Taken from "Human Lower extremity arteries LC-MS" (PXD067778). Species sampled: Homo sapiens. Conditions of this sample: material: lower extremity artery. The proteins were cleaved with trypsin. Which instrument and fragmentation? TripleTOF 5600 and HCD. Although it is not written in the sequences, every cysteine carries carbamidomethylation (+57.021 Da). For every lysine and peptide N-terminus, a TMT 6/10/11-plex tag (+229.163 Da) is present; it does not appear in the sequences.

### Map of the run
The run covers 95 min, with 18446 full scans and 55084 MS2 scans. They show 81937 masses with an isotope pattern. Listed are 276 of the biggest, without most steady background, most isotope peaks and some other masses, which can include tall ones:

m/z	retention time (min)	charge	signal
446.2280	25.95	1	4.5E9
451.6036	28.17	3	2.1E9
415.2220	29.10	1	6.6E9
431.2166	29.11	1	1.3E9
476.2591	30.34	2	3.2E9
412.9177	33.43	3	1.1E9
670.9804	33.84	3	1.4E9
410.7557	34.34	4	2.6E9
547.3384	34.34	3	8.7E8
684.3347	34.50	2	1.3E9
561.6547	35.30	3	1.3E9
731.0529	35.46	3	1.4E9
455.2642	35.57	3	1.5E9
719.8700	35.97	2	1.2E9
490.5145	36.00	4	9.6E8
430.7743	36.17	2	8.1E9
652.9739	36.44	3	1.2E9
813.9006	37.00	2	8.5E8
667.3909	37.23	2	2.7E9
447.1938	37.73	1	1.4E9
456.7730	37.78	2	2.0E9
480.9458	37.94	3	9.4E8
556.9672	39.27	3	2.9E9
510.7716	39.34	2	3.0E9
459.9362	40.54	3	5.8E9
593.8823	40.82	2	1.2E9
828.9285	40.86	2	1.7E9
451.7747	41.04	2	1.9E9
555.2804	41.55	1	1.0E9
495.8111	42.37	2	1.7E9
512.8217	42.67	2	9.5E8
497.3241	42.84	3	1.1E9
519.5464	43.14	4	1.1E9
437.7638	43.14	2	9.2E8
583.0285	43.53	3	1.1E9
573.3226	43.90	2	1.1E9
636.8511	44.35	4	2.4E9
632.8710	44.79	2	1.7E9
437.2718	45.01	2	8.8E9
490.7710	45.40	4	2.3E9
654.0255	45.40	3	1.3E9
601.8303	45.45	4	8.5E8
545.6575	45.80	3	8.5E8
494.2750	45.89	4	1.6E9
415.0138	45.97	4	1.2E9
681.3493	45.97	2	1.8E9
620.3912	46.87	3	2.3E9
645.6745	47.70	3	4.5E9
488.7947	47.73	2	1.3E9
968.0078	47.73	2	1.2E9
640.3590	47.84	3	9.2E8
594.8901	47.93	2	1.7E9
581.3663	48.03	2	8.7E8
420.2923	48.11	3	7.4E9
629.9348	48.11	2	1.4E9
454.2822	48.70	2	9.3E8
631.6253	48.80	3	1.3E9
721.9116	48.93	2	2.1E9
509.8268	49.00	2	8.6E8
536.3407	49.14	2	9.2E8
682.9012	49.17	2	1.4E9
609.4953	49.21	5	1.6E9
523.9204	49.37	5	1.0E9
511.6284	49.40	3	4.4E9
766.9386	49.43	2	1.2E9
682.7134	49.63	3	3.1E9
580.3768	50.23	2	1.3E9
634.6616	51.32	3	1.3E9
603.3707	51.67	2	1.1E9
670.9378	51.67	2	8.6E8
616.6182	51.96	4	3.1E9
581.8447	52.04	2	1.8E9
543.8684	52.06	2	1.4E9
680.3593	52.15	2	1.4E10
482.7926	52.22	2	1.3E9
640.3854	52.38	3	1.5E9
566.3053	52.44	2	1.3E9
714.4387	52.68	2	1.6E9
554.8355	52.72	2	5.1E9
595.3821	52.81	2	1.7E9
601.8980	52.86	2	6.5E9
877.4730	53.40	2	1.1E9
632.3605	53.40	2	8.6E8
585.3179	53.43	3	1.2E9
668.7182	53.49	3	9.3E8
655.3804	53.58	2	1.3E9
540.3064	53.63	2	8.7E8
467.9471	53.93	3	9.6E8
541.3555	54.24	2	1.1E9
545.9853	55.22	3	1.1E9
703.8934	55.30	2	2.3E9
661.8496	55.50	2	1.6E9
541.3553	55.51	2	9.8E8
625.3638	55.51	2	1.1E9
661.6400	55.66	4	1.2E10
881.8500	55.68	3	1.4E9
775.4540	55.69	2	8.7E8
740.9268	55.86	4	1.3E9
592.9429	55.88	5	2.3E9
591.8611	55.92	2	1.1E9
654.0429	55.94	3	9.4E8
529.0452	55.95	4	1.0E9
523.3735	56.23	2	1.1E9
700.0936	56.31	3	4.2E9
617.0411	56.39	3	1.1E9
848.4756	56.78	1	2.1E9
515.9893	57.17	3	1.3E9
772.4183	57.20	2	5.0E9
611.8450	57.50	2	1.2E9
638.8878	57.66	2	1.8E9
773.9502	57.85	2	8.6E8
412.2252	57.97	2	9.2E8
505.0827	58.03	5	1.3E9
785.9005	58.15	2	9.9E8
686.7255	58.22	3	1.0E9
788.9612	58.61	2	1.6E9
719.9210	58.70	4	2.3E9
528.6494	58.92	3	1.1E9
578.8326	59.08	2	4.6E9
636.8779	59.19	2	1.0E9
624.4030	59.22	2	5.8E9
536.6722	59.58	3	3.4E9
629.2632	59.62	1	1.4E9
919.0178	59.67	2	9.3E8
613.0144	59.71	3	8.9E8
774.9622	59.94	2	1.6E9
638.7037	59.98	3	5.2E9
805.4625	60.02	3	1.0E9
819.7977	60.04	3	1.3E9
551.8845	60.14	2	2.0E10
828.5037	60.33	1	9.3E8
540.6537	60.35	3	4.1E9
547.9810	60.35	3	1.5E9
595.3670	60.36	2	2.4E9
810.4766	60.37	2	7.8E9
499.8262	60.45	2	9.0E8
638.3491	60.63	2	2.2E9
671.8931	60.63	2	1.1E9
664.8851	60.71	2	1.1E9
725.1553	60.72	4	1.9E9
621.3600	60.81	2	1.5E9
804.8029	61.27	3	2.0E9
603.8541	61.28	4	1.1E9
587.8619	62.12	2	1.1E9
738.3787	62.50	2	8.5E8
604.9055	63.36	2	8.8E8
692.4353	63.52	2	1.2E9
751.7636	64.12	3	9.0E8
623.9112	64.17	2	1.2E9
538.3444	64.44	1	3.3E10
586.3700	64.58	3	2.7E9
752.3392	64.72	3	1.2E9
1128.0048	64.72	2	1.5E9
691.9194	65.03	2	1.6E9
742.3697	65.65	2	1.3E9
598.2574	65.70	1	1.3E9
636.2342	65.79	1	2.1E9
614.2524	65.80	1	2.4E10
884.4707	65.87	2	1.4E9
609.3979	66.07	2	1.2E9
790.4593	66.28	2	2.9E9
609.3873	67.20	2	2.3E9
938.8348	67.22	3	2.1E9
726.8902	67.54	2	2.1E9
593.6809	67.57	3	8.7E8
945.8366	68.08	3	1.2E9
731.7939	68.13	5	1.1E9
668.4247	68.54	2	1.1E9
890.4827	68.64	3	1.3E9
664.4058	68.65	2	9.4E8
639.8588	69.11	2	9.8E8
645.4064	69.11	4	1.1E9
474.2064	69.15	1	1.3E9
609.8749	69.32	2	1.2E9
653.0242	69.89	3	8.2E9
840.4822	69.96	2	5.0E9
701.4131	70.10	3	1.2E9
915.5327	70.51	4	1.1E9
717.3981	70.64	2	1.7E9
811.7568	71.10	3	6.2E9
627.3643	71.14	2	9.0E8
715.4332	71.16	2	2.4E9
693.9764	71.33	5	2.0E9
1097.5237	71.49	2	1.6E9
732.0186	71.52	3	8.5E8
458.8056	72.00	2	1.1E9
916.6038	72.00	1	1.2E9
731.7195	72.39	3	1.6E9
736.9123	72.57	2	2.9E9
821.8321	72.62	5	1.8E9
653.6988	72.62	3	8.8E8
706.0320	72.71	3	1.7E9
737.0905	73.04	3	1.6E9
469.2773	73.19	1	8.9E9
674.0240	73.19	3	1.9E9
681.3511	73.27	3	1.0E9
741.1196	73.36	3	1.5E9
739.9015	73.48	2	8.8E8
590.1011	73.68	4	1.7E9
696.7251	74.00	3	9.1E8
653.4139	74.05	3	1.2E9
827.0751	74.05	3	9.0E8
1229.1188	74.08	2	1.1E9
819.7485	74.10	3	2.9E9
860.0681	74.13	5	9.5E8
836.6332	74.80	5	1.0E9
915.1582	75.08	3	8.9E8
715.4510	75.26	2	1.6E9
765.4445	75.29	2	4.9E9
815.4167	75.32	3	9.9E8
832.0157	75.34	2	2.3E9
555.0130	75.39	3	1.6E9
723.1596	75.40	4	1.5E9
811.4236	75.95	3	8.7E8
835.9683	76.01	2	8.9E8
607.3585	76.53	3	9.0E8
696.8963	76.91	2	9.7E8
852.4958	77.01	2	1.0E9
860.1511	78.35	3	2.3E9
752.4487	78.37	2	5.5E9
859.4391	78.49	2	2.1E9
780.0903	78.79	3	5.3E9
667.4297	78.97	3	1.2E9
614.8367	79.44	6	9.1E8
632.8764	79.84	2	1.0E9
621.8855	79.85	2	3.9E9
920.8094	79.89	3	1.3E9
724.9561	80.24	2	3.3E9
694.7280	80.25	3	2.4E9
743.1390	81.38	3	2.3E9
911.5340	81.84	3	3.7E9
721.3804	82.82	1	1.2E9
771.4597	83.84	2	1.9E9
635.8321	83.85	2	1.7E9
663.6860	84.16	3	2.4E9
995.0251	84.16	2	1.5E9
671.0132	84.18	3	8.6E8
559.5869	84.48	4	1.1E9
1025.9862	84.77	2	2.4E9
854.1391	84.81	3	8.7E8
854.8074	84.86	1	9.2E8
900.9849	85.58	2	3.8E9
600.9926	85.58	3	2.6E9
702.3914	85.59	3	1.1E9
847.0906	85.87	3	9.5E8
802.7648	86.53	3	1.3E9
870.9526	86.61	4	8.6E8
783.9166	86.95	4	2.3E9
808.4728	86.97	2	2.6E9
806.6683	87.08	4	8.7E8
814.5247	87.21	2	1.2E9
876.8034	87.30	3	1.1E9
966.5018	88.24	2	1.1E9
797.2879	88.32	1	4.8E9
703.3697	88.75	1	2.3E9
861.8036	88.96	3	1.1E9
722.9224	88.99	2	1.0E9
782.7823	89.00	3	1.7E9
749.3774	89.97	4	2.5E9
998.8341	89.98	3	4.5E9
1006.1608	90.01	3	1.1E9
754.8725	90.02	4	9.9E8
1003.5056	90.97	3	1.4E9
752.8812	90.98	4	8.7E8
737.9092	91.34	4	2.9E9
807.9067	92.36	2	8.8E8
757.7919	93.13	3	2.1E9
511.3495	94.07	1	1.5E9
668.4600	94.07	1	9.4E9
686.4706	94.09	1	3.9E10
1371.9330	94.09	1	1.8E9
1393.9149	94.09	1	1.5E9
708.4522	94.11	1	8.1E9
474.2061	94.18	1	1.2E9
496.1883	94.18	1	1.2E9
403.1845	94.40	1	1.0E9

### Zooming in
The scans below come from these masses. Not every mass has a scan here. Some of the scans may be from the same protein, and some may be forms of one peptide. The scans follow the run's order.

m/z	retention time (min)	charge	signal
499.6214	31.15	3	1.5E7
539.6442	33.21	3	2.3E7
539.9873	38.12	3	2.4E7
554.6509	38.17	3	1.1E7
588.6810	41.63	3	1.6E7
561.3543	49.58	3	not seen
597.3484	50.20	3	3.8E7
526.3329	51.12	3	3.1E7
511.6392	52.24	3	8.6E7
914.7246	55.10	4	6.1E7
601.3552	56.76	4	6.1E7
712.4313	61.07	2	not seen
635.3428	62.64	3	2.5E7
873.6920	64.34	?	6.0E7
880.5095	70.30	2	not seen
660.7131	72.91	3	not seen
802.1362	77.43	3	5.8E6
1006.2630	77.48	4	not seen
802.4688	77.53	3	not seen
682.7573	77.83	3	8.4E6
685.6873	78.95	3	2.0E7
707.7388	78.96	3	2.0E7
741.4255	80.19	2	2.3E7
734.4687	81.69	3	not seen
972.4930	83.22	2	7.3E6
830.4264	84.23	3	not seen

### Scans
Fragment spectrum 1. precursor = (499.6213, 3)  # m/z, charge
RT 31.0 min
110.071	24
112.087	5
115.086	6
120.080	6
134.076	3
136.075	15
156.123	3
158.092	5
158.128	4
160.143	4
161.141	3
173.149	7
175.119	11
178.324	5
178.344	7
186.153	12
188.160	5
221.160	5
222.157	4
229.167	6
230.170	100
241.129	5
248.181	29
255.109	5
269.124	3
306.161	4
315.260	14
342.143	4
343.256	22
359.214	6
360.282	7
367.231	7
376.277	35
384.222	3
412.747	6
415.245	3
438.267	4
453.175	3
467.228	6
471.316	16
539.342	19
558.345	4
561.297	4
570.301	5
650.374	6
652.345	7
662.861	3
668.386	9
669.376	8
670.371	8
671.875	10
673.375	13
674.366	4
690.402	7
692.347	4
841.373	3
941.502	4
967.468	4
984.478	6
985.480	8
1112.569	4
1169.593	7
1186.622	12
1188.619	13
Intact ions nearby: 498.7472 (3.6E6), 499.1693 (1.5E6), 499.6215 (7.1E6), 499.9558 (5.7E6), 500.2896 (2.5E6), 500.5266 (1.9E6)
Assignments:
112.087: R-17 immonium
136.075: Y immonium
230.170: whole tag
315.260: a_1
343.256: b_1
376.277: y_1
412.747: y_4(2+)
415.245: b_5(2+)
471.316: b_2
539.342: y_2
558.345: b_3
561.297: b_7(2+)
650.374: y_3-18
668.386: y_3
673.375: b_4
941.502: b_6-17
Best hit: IQSDREYK - tentative / LQSDREYK - tentative

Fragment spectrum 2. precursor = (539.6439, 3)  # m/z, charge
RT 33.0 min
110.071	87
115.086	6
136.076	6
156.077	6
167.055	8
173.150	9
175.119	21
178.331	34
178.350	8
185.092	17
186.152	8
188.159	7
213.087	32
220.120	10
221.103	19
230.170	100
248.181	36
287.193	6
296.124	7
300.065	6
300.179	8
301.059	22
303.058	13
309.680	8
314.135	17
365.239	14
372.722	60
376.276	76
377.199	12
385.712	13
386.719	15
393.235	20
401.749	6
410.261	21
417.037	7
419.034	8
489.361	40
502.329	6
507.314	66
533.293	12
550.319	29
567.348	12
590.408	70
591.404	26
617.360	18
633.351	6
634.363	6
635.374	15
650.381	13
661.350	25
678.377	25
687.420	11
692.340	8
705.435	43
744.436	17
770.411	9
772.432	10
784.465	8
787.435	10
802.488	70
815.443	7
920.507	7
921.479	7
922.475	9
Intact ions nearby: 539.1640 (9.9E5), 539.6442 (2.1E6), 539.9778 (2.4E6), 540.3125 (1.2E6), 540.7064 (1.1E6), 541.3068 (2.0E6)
Assignments:
110.071: H immonium
136.076: Y immonium
185.092: int PD-28
213.087: int PD
230.170: whole tag
287.193: y_3-17(2+)
296.124: int PDT-18
314.135: int PDT
365.239: a_1
376.276: y_1
393.235: b_1
401.749: y_5(2+)
489.361: y_2
533.293: b_2-17
550.319: b_2
590.408: y_3
650.381: a_3
661.350: b_3-17
678.377: b_3
687.420: y_4-18
705.435: y_4
802.488: y_5
815.443: b_4
Best hit: YR[Deamidated]QHPDTLK - good

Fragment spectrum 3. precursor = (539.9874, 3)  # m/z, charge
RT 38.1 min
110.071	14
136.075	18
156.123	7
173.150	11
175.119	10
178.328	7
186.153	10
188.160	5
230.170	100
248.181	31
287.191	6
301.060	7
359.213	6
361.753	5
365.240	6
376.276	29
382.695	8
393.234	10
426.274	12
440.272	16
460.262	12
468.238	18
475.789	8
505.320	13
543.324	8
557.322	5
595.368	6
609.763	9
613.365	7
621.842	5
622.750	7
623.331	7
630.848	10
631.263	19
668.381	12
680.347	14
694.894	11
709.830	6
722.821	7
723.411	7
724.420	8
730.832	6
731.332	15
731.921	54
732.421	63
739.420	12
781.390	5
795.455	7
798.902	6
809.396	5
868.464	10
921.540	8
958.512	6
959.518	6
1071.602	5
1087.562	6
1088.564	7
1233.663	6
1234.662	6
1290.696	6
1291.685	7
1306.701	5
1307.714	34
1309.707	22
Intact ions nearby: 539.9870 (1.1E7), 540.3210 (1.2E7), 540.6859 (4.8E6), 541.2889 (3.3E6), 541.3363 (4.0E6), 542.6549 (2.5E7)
Assignments:
136.075: Y immonium
230.170: whole tag
365.240: a_1
376.276: y_1
393.234: b_1
440.272: b_3(2+)
475.789: b_4(2+)
505.320: y_2
557.322: b_5(2+)
613.365: y_6(2+)
621.842: b_6(2+)
668.381: y_3
739.420: y_4
868.464: y_5
Best hit: YKEAYEK - firm

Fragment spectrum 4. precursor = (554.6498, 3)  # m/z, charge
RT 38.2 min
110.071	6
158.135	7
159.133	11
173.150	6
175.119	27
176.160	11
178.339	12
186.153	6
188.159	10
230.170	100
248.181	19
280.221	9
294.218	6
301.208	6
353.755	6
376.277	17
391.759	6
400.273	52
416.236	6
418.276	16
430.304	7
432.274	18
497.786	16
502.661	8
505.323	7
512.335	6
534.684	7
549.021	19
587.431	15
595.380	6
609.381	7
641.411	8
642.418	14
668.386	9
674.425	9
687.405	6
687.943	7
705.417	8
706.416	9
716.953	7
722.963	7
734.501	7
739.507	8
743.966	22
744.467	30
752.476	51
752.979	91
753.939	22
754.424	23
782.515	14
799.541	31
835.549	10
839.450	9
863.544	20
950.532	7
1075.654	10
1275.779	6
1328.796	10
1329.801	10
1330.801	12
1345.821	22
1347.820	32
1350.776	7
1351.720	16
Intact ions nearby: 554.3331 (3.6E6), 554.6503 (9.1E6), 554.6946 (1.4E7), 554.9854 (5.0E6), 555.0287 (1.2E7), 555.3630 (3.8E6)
Assignments:
230.170: whole tag
376.277: y_1
497.786: b_4(2+)
505.323: y_2
668.386: y_3
Best hit: YKEDYEK - good

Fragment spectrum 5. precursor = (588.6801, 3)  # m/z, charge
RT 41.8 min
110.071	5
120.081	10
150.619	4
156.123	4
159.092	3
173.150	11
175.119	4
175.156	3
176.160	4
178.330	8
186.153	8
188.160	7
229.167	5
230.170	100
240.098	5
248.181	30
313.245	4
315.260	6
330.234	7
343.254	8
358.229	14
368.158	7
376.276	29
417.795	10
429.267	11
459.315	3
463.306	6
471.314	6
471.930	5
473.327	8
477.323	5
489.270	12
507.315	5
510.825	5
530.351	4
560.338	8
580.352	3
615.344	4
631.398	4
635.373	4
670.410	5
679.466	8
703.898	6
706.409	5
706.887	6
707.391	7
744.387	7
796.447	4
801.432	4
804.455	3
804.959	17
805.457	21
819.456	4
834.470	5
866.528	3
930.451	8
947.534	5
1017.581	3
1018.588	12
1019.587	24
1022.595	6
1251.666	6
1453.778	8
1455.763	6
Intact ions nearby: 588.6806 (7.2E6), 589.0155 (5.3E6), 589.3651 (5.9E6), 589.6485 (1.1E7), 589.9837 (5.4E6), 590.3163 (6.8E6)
Assignments:
159.092: W immonium
230.170: whole tag
330.234: a_1
358.229: b_1
376.276: y_1
417.795: y_3(2+)
429.267: b_2
459.315: y_2-18
477.323: y_2
510.825: y_5(2+)
615.344: b_3
703.898: y_8(2+)
744.387: b_4
930.451: b_6
Best hit: QAWEADKTK - firm

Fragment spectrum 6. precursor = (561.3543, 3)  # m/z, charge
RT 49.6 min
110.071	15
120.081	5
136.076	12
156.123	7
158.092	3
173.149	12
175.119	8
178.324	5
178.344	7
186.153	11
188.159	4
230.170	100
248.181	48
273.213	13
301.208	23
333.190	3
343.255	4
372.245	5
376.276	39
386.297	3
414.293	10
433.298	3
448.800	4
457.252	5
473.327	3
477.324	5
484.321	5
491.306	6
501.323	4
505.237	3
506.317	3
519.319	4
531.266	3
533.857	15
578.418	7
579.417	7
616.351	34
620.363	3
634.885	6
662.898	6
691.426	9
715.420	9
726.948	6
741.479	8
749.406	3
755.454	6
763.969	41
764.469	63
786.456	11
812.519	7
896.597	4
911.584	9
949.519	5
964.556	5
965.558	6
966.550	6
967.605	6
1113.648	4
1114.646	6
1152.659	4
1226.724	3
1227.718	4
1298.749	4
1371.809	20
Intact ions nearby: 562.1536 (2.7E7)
Assignments:
136.076: Y immonium
230.170: whole tag
273.213: a_1
301.208: b_1
376.276: y_1
386.297: a_2
414.293: b_2
448.800: y_3(2+)
473.327: a_3
484.321: y_4(2+)
501.323: b_3
533.857: y_5(2+)
616.351: b_4
634.885: y_7(2+)
691.426: y_8(2+)
715.420: b_5
786.456: b_6
896.597: y_3
949.519: b_7
Best hit: ALSDVAYKK - firm

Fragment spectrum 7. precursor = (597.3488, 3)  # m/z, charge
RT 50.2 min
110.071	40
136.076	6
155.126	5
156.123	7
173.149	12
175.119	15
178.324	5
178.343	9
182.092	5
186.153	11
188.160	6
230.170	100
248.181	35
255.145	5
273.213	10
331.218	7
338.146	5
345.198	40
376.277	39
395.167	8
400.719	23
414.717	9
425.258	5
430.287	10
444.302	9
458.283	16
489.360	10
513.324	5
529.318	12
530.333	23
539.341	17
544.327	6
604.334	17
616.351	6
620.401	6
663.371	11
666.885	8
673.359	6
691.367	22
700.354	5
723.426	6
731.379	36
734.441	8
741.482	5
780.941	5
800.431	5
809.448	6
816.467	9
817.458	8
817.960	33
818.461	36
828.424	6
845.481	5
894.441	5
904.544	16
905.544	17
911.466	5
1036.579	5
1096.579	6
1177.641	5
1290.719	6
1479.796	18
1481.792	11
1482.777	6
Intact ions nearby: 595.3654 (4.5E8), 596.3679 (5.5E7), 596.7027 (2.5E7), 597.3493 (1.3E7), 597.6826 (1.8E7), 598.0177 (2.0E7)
Assignments:
136.076: Y immonium
230.170: whole tag
345.198: b_1
376.277: y_1
430.287: a_2
458.283: b_2
529.318: b_3
530.333: y_4(2+)
539.341: y_2
616.351: b_4
666.885: y_7(2+)
723.426: y_8(2+)
731.379: b_5
894.441: b_6
Best hit: DIASDYKYK - firm

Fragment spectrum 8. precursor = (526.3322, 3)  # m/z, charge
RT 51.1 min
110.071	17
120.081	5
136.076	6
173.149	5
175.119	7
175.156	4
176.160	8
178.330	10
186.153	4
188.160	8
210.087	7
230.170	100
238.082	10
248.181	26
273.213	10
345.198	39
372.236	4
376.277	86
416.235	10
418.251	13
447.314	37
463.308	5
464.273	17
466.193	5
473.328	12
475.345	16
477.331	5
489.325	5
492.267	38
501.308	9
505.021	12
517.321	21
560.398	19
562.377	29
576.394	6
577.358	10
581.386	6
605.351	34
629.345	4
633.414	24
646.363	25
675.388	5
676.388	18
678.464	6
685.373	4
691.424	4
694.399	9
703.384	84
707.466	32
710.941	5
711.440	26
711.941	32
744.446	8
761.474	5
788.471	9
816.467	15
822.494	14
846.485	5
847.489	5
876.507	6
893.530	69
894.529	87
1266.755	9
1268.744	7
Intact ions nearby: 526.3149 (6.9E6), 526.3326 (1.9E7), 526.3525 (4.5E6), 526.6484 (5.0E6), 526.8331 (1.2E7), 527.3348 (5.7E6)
Assignments:
230.170: whole tag
273.213: a_1
376.277: y_1
416.235: b_2
463.308: y_2
501.308: b_5(2+)
576.394: y_3
581.386: y_6(2+)
691.424: y_4
Best hit: ADLKDLSK - good

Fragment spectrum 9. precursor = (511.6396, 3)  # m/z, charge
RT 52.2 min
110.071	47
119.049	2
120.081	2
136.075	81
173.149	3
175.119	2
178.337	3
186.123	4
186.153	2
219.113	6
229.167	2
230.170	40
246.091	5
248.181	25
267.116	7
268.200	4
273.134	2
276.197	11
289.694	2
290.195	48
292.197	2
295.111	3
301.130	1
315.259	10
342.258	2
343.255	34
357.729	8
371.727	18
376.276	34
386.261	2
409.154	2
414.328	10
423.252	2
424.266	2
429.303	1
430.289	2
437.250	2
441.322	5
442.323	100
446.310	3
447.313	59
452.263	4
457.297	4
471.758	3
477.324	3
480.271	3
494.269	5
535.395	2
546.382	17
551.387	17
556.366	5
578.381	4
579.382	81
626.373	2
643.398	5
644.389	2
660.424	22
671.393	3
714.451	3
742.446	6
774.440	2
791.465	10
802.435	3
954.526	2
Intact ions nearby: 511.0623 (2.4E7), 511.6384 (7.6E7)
Assignments:
110.071: H immonium
136.075: Y immonium
230.170: whole tag
246.091: int MN
267.116: int YM-28
273.134: int HY-28
290.195: b_3(2+)
295.111: int YM
301.130: int HY
315.259: a_1
343.255: b_1
371.727: b_4(2+)
376.276: y_1
409.154: int YMN
414.328: a_2
429.303: y_2-18
430.289: y_2-17
437.250: b_5(2+)
442.323: b_2
447.313: y_2
494.269: b_6(2+)
546.382: y_3
551.387: a_3
579.382: b_3
643.398: y_4-17
660.424: y_4
714.451: a_4
742.446: b_4
774.440: y_5-17
791.465: y_5
954.526: y_6
Best hit: LVHYMNVAK - firm

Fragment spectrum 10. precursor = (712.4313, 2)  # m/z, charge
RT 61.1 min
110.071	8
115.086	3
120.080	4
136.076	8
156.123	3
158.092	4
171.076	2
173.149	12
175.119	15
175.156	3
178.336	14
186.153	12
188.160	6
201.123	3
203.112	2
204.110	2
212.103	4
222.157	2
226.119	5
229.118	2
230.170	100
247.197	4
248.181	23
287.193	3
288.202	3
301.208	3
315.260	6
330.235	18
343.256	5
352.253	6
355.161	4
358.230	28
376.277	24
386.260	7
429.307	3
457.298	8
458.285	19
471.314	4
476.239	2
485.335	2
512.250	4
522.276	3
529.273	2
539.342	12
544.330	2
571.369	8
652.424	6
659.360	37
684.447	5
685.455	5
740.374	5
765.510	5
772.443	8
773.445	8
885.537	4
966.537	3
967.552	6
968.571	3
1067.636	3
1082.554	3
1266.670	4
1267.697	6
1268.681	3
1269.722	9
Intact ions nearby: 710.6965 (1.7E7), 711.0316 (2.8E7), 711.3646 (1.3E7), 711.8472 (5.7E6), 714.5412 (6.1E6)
Assignments:
136.076: Y immonium
230.170: whole tag
330.235: a_1
358.230: b_1
376.277: y_1
429.307: a_2
457.298: b_2
539.342: y_2
544.330: b_3
652.424: y_3
659.360: b_4
765.510: y_4
772.443: b_5
773.445: b_5 M+1
885.537: b_6
Best hit: QVSDILYK - firm
Likely co-fragmented peptide: IDIIPNPQER, charge 2, m/z 712.41; its peaks: y_1 175.119, b_2 458.285, y_4 529.273, b_3 571.369, b_4 684.447, y_6 740.374, y_8 966.537

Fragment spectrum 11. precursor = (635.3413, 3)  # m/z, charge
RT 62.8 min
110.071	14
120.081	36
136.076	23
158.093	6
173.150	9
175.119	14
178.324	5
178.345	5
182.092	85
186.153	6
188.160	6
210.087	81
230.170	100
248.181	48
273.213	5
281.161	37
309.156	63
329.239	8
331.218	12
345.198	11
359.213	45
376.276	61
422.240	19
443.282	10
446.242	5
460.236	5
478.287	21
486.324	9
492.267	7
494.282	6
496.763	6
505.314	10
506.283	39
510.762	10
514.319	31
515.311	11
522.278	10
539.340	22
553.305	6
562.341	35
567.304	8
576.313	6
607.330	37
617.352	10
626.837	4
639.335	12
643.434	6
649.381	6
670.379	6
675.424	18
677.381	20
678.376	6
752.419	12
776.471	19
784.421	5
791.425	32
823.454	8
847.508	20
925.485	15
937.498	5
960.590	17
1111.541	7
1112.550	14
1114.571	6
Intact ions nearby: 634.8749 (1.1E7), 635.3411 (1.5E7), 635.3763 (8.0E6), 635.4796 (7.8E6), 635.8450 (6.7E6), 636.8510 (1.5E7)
Assignments:
136.076: Y immonium
230.170: whole tag
329.239: b_1
376.276: y_1
443.282: b_2
486.324: a_3
514.319: b_3
539.340: y_2
670.379: y_3
677.381: b_4
784.421: y_4
791.425: b_5
Best hit: VNAYNISENMYK - firm

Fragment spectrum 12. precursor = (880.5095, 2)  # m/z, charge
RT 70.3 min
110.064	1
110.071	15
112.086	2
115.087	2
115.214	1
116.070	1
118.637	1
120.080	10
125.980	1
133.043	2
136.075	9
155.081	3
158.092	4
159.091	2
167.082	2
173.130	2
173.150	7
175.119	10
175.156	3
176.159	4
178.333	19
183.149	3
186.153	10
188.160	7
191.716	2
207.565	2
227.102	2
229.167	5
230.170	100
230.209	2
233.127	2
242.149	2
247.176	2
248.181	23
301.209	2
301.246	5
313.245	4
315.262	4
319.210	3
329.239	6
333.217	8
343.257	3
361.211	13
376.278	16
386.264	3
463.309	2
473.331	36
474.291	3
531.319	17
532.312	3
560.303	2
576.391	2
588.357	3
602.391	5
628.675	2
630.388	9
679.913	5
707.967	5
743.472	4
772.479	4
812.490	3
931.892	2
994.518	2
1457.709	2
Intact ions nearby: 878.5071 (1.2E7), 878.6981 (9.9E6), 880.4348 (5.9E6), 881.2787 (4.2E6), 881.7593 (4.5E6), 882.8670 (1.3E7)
Assignments:
230.170: whole tag
333.217: a_1
361.211: b_1
376.278: y_1
473.331: y_2
531.319: b_3
588.357: y_3
602.391: a_4
630.388: b_4
743.472: b_5
812.490: b_6-18
Best hit: MIGVLSINDDPK - firm

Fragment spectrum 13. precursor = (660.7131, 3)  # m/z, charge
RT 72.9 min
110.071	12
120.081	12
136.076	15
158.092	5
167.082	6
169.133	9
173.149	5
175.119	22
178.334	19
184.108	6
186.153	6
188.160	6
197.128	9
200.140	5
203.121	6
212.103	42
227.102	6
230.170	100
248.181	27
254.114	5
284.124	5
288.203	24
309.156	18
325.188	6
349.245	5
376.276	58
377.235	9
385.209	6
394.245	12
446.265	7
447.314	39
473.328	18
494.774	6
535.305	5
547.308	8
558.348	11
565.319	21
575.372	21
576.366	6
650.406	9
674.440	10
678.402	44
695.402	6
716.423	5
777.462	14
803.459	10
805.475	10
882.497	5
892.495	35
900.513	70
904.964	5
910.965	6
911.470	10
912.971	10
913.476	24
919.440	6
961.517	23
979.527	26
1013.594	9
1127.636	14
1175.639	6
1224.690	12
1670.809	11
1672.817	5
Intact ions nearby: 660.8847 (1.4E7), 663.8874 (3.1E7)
Assignments:
120.081: F immonium
230.170: whole tag
349.245: a_1
376.276: y_1
377.235: b_1
447.314: y_2
535.305: y_13(3+)
547.308: b_3-18
558.348: y_3-17
565.319: b_3
575.372: y_3
650.406: a_4
674.440: y_4
678.402: b_4
777.462: b_5
805.475: y_5
892.495: b_6
961.517: b_7-18
979.527: b_7
1175.639: b_9
Best hit: FTSIVDSPVMVQAK - firm

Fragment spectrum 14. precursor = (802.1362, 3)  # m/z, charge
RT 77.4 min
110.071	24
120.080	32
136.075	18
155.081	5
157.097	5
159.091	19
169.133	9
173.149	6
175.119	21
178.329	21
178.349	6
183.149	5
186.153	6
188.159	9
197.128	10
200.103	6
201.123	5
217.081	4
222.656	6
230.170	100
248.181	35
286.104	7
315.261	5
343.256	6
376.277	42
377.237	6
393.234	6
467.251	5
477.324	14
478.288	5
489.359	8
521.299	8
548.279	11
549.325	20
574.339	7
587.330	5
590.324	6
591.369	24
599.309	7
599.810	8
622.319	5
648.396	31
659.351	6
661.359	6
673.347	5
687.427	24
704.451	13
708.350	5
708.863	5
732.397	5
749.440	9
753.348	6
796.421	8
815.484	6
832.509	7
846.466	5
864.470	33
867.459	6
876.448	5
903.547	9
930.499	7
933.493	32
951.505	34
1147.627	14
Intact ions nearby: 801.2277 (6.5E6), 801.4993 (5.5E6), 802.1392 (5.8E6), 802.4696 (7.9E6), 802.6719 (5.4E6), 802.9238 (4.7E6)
Assignments:
120.080: F immonium
169.133: int PV-28
197.128: int PV
200.103: int QA
201.123: int VT
217.081: int TD
230.170: whole tag
376.277: y_1
377.237: b_1
477.324: y_2
478.288: b_2
549.325: b_3
574.339: y_3-17
591.369: y_3
648.396: b_4
687.427: y_4-17
704.451: y_4
749.440: b_5
815.484: y_5-17
832.509: y_5
846.466: b_6-18
864.470: b_6
903.547: y_6
933.493: b_7-18
951.505: b_7
1147.627: b_9
Best hit: FTAVTDSPVLLQAQLNTK - firm

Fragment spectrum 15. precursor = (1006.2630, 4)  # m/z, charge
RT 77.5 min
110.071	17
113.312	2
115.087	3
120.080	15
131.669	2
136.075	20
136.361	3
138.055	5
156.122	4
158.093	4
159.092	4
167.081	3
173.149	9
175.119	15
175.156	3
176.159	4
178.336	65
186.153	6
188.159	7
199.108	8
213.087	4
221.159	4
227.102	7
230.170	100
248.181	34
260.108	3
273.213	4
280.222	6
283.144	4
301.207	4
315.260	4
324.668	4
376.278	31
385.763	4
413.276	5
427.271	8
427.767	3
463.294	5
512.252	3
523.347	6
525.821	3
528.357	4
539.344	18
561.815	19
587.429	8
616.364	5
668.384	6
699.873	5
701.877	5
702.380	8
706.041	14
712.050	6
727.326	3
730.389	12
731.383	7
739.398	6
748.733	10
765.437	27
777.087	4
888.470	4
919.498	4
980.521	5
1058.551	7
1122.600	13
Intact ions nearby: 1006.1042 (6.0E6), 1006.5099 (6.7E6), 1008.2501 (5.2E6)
Assignments:
120.080: F immonium
136.075: Y immonium
230.170: whole tag
376.278: y_1
539.344: y_2
561.815: b_5(2+)
587.429: b_1
668.384: y_3
699.873: b_7(2+)
706.041: b_11(3+)
748.733: b_12(3+)
765.437: y_4
1058.551: b_11(2+)
Best hit: KYQEDFENMKDQIYFMQTETPEYK - good

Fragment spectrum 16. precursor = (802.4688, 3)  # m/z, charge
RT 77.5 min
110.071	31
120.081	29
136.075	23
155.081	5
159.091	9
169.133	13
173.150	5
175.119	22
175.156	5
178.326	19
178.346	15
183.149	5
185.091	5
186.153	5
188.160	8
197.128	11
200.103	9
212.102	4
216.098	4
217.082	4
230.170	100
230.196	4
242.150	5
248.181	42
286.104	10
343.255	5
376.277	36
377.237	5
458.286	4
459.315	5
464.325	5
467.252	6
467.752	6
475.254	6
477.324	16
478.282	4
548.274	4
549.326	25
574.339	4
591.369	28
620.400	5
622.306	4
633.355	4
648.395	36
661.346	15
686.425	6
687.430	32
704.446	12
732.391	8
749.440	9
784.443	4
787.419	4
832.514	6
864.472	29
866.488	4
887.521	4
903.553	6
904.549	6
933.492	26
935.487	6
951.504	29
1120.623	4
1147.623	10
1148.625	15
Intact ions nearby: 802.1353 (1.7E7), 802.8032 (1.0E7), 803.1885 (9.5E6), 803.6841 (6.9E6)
Assignments:
120.081: F immonium
169.133: int PV-28
185.091: int SP
197.128: int PV
200.103: int QA
216.098: int NT
217.082: int TD
230.170: whole tag
242.150: int LQ
376.277: y_1
377.237: b_1
459.315: y_2-18
477.324: y_2
549.326: b_3
574.339: y_3-17
591.369: y_3
620.400: a_4
648.395: b_4
687.430: y_4-17
704.446: y_4
749.440: b_5
832.514: y_5
864.472: b_6
903.553: y_6
904.549: y_6 M+1
933.492: b_7-18
951.504: b_7
1147.623: b_9
1148.625: b_9 M+1
Best hit: FTAVTDSPVLLQAQLNTK with an M+1 precursor - firm

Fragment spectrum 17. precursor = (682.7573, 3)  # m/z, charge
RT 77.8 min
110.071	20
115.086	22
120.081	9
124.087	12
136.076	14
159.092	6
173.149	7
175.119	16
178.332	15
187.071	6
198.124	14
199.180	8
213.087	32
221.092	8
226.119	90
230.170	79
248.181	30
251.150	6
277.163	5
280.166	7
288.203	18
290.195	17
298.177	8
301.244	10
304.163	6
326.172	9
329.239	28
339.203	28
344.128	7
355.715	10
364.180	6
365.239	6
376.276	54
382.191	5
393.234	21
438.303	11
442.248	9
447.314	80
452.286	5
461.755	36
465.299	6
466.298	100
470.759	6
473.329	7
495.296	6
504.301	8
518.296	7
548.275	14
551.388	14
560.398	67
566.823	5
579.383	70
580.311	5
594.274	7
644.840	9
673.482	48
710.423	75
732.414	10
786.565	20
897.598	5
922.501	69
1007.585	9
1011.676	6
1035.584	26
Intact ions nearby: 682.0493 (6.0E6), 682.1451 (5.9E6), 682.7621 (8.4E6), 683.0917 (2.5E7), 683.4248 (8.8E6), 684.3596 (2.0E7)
Assignments:
110.071: H immonium
198.124: int PQ-28
213.087: int PD
226.119: int PQ
230.170: whole tag
251.150: int HI
290.195: b_3(2+)
301.244: a_1
326.172: int PDI
329.239: b_1
339.203: int IPQ
344.128: int MPD
355.715: b_4(2+)
376.276: y_1
382.191: int HIM
438.303: a_2
447.314: y_2
452.286: int IPQI
461.755: b_6(2+)
466.298: b_2
518.296: b_7(2+)
551.388: a_3
560.398: y_3
566.823: b_8(2+)
579.383: b_3
673.482: y_4
710.423: b_4
786.565: y_5
897.598: y_6-17
922.501: b_6
1007.585: a_7
1011.676: y_7
1035.584: b_7
Best hit: VHIMPDIPQIILAK - firm

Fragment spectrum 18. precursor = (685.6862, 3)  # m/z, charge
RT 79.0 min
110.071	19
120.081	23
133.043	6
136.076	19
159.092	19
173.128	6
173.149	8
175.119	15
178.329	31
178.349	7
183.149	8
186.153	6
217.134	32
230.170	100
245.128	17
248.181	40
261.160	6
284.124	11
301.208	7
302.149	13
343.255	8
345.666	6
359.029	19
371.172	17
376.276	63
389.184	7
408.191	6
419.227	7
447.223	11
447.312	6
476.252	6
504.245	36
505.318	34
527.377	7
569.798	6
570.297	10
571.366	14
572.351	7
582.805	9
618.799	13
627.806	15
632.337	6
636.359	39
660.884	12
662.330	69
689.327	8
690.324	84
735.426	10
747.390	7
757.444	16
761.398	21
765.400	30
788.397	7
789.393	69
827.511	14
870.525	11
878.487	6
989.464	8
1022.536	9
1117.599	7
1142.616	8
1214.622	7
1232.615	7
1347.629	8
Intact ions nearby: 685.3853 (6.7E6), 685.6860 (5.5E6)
Assignments:
120.081: F immonium
133.043: C(cam) immonium
159.092: W immonium
230.170: whole tag
302.149: int PFG
376.276: y_1
389.184: int PFGS
419.227: a_2
447.223: b_2
476.252: a_3
504.245: b_3
505.318: y_2
636.359: y_3
662.330: a_4
690.324: b_4
747.390: y_4-18
761.398: a_5
765.400: y_4
789.393: b_5
878.487: y_5
1022.536: y_7
Best hit: GCGWVPFGSLEMEK - firm

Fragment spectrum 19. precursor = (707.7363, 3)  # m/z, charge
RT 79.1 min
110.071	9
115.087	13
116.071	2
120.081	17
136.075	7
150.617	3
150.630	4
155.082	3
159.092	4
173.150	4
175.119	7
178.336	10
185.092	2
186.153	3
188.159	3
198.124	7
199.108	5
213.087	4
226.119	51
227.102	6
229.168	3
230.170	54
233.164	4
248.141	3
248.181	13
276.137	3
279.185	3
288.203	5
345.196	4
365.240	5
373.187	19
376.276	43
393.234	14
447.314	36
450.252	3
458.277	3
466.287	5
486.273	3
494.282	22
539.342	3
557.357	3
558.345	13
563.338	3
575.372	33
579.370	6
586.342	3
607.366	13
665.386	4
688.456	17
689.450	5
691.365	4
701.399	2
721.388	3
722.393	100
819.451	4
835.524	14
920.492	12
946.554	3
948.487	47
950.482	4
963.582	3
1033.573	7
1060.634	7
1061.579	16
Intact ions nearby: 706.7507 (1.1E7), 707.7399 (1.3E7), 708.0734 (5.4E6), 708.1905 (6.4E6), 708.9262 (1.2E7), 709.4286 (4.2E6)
Assignments:
120.081: F immonium
136.075: Y immonium
185.092: int DP-28
198.124: int PQ-28
199.108: int PE-28
213.087: int DP
226.119: int PQ
227.102: int PE
230.170: whole tag
248.141: int QF-28
276.137: int QF
365.240: a_1
373.187: int PQF
376.276: y_1
393.234: b_1
447.314: y_2
466.287: a_2
486.273: int LPQF
494.282: b_2
558.345: y_3-17
575.372: y_3
579.370: a_3
607.366: b_3
688.456: y_4
722.393: b_4
819.451: b_5
835.524: y_5
920.492: a_6
946.554: y_6-17
948.487: b_6
963.582: y_6
1033.573: a_7
1060.634: y_7
1061.579: b_7
Best hit: YTIDPELPQFIQAK - firm

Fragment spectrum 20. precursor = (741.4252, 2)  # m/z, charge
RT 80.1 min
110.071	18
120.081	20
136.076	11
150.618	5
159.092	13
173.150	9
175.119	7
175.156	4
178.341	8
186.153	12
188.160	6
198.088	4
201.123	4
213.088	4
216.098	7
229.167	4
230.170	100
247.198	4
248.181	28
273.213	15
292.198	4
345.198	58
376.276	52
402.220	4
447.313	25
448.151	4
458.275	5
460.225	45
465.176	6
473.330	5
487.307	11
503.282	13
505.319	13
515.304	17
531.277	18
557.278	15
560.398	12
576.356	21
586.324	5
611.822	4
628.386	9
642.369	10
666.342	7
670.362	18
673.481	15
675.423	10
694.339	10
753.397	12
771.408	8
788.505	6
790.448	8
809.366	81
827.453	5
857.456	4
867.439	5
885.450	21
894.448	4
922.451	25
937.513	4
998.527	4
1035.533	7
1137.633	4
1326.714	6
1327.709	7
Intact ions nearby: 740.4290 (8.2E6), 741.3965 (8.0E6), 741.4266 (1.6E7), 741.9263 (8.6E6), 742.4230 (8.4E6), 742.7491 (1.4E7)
Assignments:
136.076: Y immonium
159.092: W immonium
230.170: whole tag
345.198: b_1
376.276: y_1
447.313: y_2
465.176: int WYD
503.282: a_2
531.277: b_2
560.398: y_3
666.342: a_3
673.481: y_4
694.339: b_3
788.505: y_5
809.366: b_4
922.451: b_5
1035.533: b_6
Best hit: DWYDLIAK - firm
Likely co-fragmented peptide: DDPLTNLNTAFDVAEK, charge 3, m/z 741.06; its peaks: b_2 460.225, y_2 505.319, b_3 557.278, y_3 576.356, b_4 670.362, y_4 675.423, b_5 771.408, y_5 790.448, b_6 885.450, y_6 937.513

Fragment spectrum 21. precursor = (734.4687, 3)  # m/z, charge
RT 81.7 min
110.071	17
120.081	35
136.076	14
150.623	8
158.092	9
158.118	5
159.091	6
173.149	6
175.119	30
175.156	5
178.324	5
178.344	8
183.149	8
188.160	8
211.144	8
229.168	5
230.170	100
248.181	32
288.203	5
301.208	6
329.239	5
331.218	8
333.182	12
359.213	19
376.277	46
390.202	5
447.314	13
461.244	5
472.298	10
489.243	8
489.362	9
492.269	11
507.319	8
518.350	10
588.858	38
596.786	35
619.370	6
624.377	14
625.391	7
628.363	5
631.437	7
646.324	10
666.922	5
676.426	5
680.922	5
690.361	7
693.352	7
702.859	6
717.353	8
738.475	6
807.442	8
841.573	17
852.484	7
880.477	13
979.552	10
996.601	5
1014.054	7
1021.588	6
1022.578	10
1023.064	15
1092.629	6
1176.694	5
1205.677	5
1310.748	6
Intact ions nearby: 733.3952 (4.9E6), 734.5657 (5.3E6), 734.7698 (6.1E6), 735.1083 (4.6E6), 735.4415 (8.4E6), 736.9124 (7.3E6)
Assignments:
120.081: F immonium
230.170: whole tag
376.277: y_1
447.314: y_2
492.269: b_2
518.350: y_3
588.858: b_6(2+)
624.377: b_7(2+)
631.437: y_4
680.922: b_8(2+)
841.573: y_6
1176.694: b_6
Best hit: FDIKVDAIPLLAAK - firm

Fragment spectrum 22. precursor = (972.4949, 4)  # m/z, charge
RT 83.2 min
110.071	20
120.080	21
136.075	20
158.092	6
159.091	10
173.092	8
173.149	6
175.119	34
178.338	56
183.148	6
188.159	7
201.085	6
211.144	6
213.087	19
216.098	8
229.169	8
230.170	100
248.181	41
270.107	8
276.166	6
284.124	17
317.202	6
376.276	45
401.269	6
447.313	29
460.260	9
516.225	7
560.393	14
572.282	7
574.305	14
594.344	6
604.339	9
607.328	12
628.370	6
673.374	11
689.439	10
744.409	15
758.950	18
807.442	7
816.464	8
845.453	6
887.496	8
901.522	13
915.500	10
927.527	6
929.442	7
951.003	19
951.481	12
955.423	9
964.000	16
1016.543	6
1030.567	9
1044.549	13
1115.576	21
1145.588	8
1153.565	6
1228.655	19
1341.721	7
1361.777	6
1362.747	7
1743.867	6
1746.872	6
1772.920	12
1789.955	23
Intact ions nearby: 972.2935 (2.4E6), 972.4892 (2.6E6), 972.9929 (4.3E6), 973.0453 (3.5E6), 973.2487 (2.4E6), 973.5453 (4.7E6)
Assignments:
110.071: H immonium
120.080: F immonium
136.075: Y immonium
230.170: whole tag
284.124: int PDA
317.202: b_1
376.276: y_1
447.313: y_2
560.393: y_3
574.305: b_3
673.374: b_4
689.439: y_4
744.409: b_5
845.453: b_6
964.000: b_15(2+)
1153.565: b_18(2+)
1772.920: b_14-17
1789.955: b_14
Best hit: SQEVATNANYRNVIHTYN[Deamidated]MLPDAMSFELAK - fair

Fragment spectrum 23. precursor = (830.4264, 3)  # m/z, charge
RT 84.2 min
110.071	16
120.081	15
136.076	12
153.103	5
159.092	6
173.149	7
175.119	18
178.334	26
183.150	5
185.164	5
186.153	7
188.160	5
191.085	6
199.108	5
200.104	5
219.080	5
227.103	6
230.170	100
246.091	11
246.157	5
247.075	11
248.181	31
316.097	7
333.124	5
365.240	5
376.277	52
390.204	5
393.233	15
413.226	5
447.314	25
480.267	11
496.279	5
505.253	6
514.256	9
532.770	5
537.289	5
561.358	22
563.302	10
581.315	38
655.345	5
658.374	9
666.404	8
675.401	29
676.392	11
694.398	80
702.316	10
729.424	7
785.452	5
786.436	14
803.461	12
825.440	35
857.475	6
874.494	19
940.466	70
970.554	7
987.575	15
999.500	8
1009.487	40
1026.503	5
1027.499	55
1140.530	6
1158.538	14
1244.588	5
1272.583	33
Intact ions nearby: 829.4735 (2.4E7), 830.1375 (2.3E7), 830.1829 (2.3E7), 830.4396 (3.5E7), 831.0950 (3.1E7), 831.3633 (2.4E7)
Assignments:
136.076: Y immonium
191.085: int SM-28
200.104: int AQ
219.080: int SM
230.170: whole tag
246.091: int MN
247.075: int MD
333.124: int SMN
365.240: a_1
376.277: y_1
393.233: b_1
447.314: y_2
480.267: b_2
561.358: y_3
563.302: b_3-18
581.315: b_3
658.374: y_4-17
666.404: a_4
675.401: y_4
676.392: b_4-18
694.398: b_4
786.436: y_5-17
803.461: y_5
825.440: b_5
857.475: y_6-17
874.494: y_6
940.466: b_6
970.554: y_7-17
987.575: y_7
999.500: a_7
1009.487: b_7-18
1027.499: b_7
1140.530: b_8-18
1158.538: b_8
1244.588: a_9
1272.583: b_9
Best hit: YSTLMDSMNMVLAQNNAK - firm

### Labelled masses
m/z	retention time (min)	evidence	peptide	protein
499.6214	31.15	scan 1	IQSDREYK (I or L uncertain)	NEB
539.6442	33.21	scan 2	YR[Deamidated]QHPDTLK	NEB
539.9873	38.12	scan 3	YKEAYEK	NEB
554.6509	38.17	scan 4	YKEDYEK	NEB
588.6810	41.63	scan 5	QAWEADKTK	NEB
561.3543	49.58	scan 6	ALSDVAYKK	NEB
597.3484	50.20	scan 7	DIASDYKYK	NEB
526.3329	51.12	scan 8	ADLKDLSK	NEB
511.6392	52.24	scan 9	LVHYMNVAK	NEB
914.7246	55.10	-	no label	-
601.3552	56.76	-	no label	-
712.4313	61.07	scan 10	QVSDILYK	NEB
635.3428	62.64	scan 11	VNAYNISENMYK	NEB
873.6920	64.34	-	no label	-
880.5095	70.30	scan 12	MIGVLSINDDPK	NEB
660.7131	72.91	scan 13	FTSIVDSPVMVQAK	NEB
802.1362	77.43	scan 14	FTAVTDSPVLLQAQLNTK	NEB
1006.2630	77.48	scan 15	KYQEDFENMKDQIYFMQTETPEYK	NEB
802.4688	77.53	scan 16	FTAVTDSPVLLQAQLNTK with an M+1 precursor	NEB
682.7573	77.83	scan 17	VHIMPDIPQIILAK	NEB
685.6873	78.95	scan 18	GCGWVPFGSLEMEK	NEB
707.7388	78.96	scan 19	YTIDPELPQFIQAK	NEB
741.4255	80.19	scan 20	DWYDLIAK	NEB
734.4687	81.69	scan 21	FDIKVDAIPLLAAK	NEB
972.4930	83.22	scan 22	SQEVATNANYRNVIHTYN[Deamidated]MLPDAMSFELAK (uncertain)	NEB, if the peptide is right
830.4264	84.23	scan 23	YSTLMDSMNMVLAQNNAK	NEB

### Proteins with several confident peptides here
- Scans 1, 2, 3, 4, 5, 6, 7, 8, 9, 10, 11, 12, 13, 14, 15, 16, 17, 18, 19, 20, 21 and 23: 21 peptides of Nebulin (NEB, P20929). These scans cover residues 236-244, 311-334, 348-354, 573-586, 608-619, 749-766, 958-971, 984-992, 1042-1061, 1111-1127, 1237-1250, 1255-1262, 1299-1306, 1332-1338, 1516-1529, 1813-1821, 1969-1986 and 1995-2017 of its 8525 residues. Scan 22 may belong here too.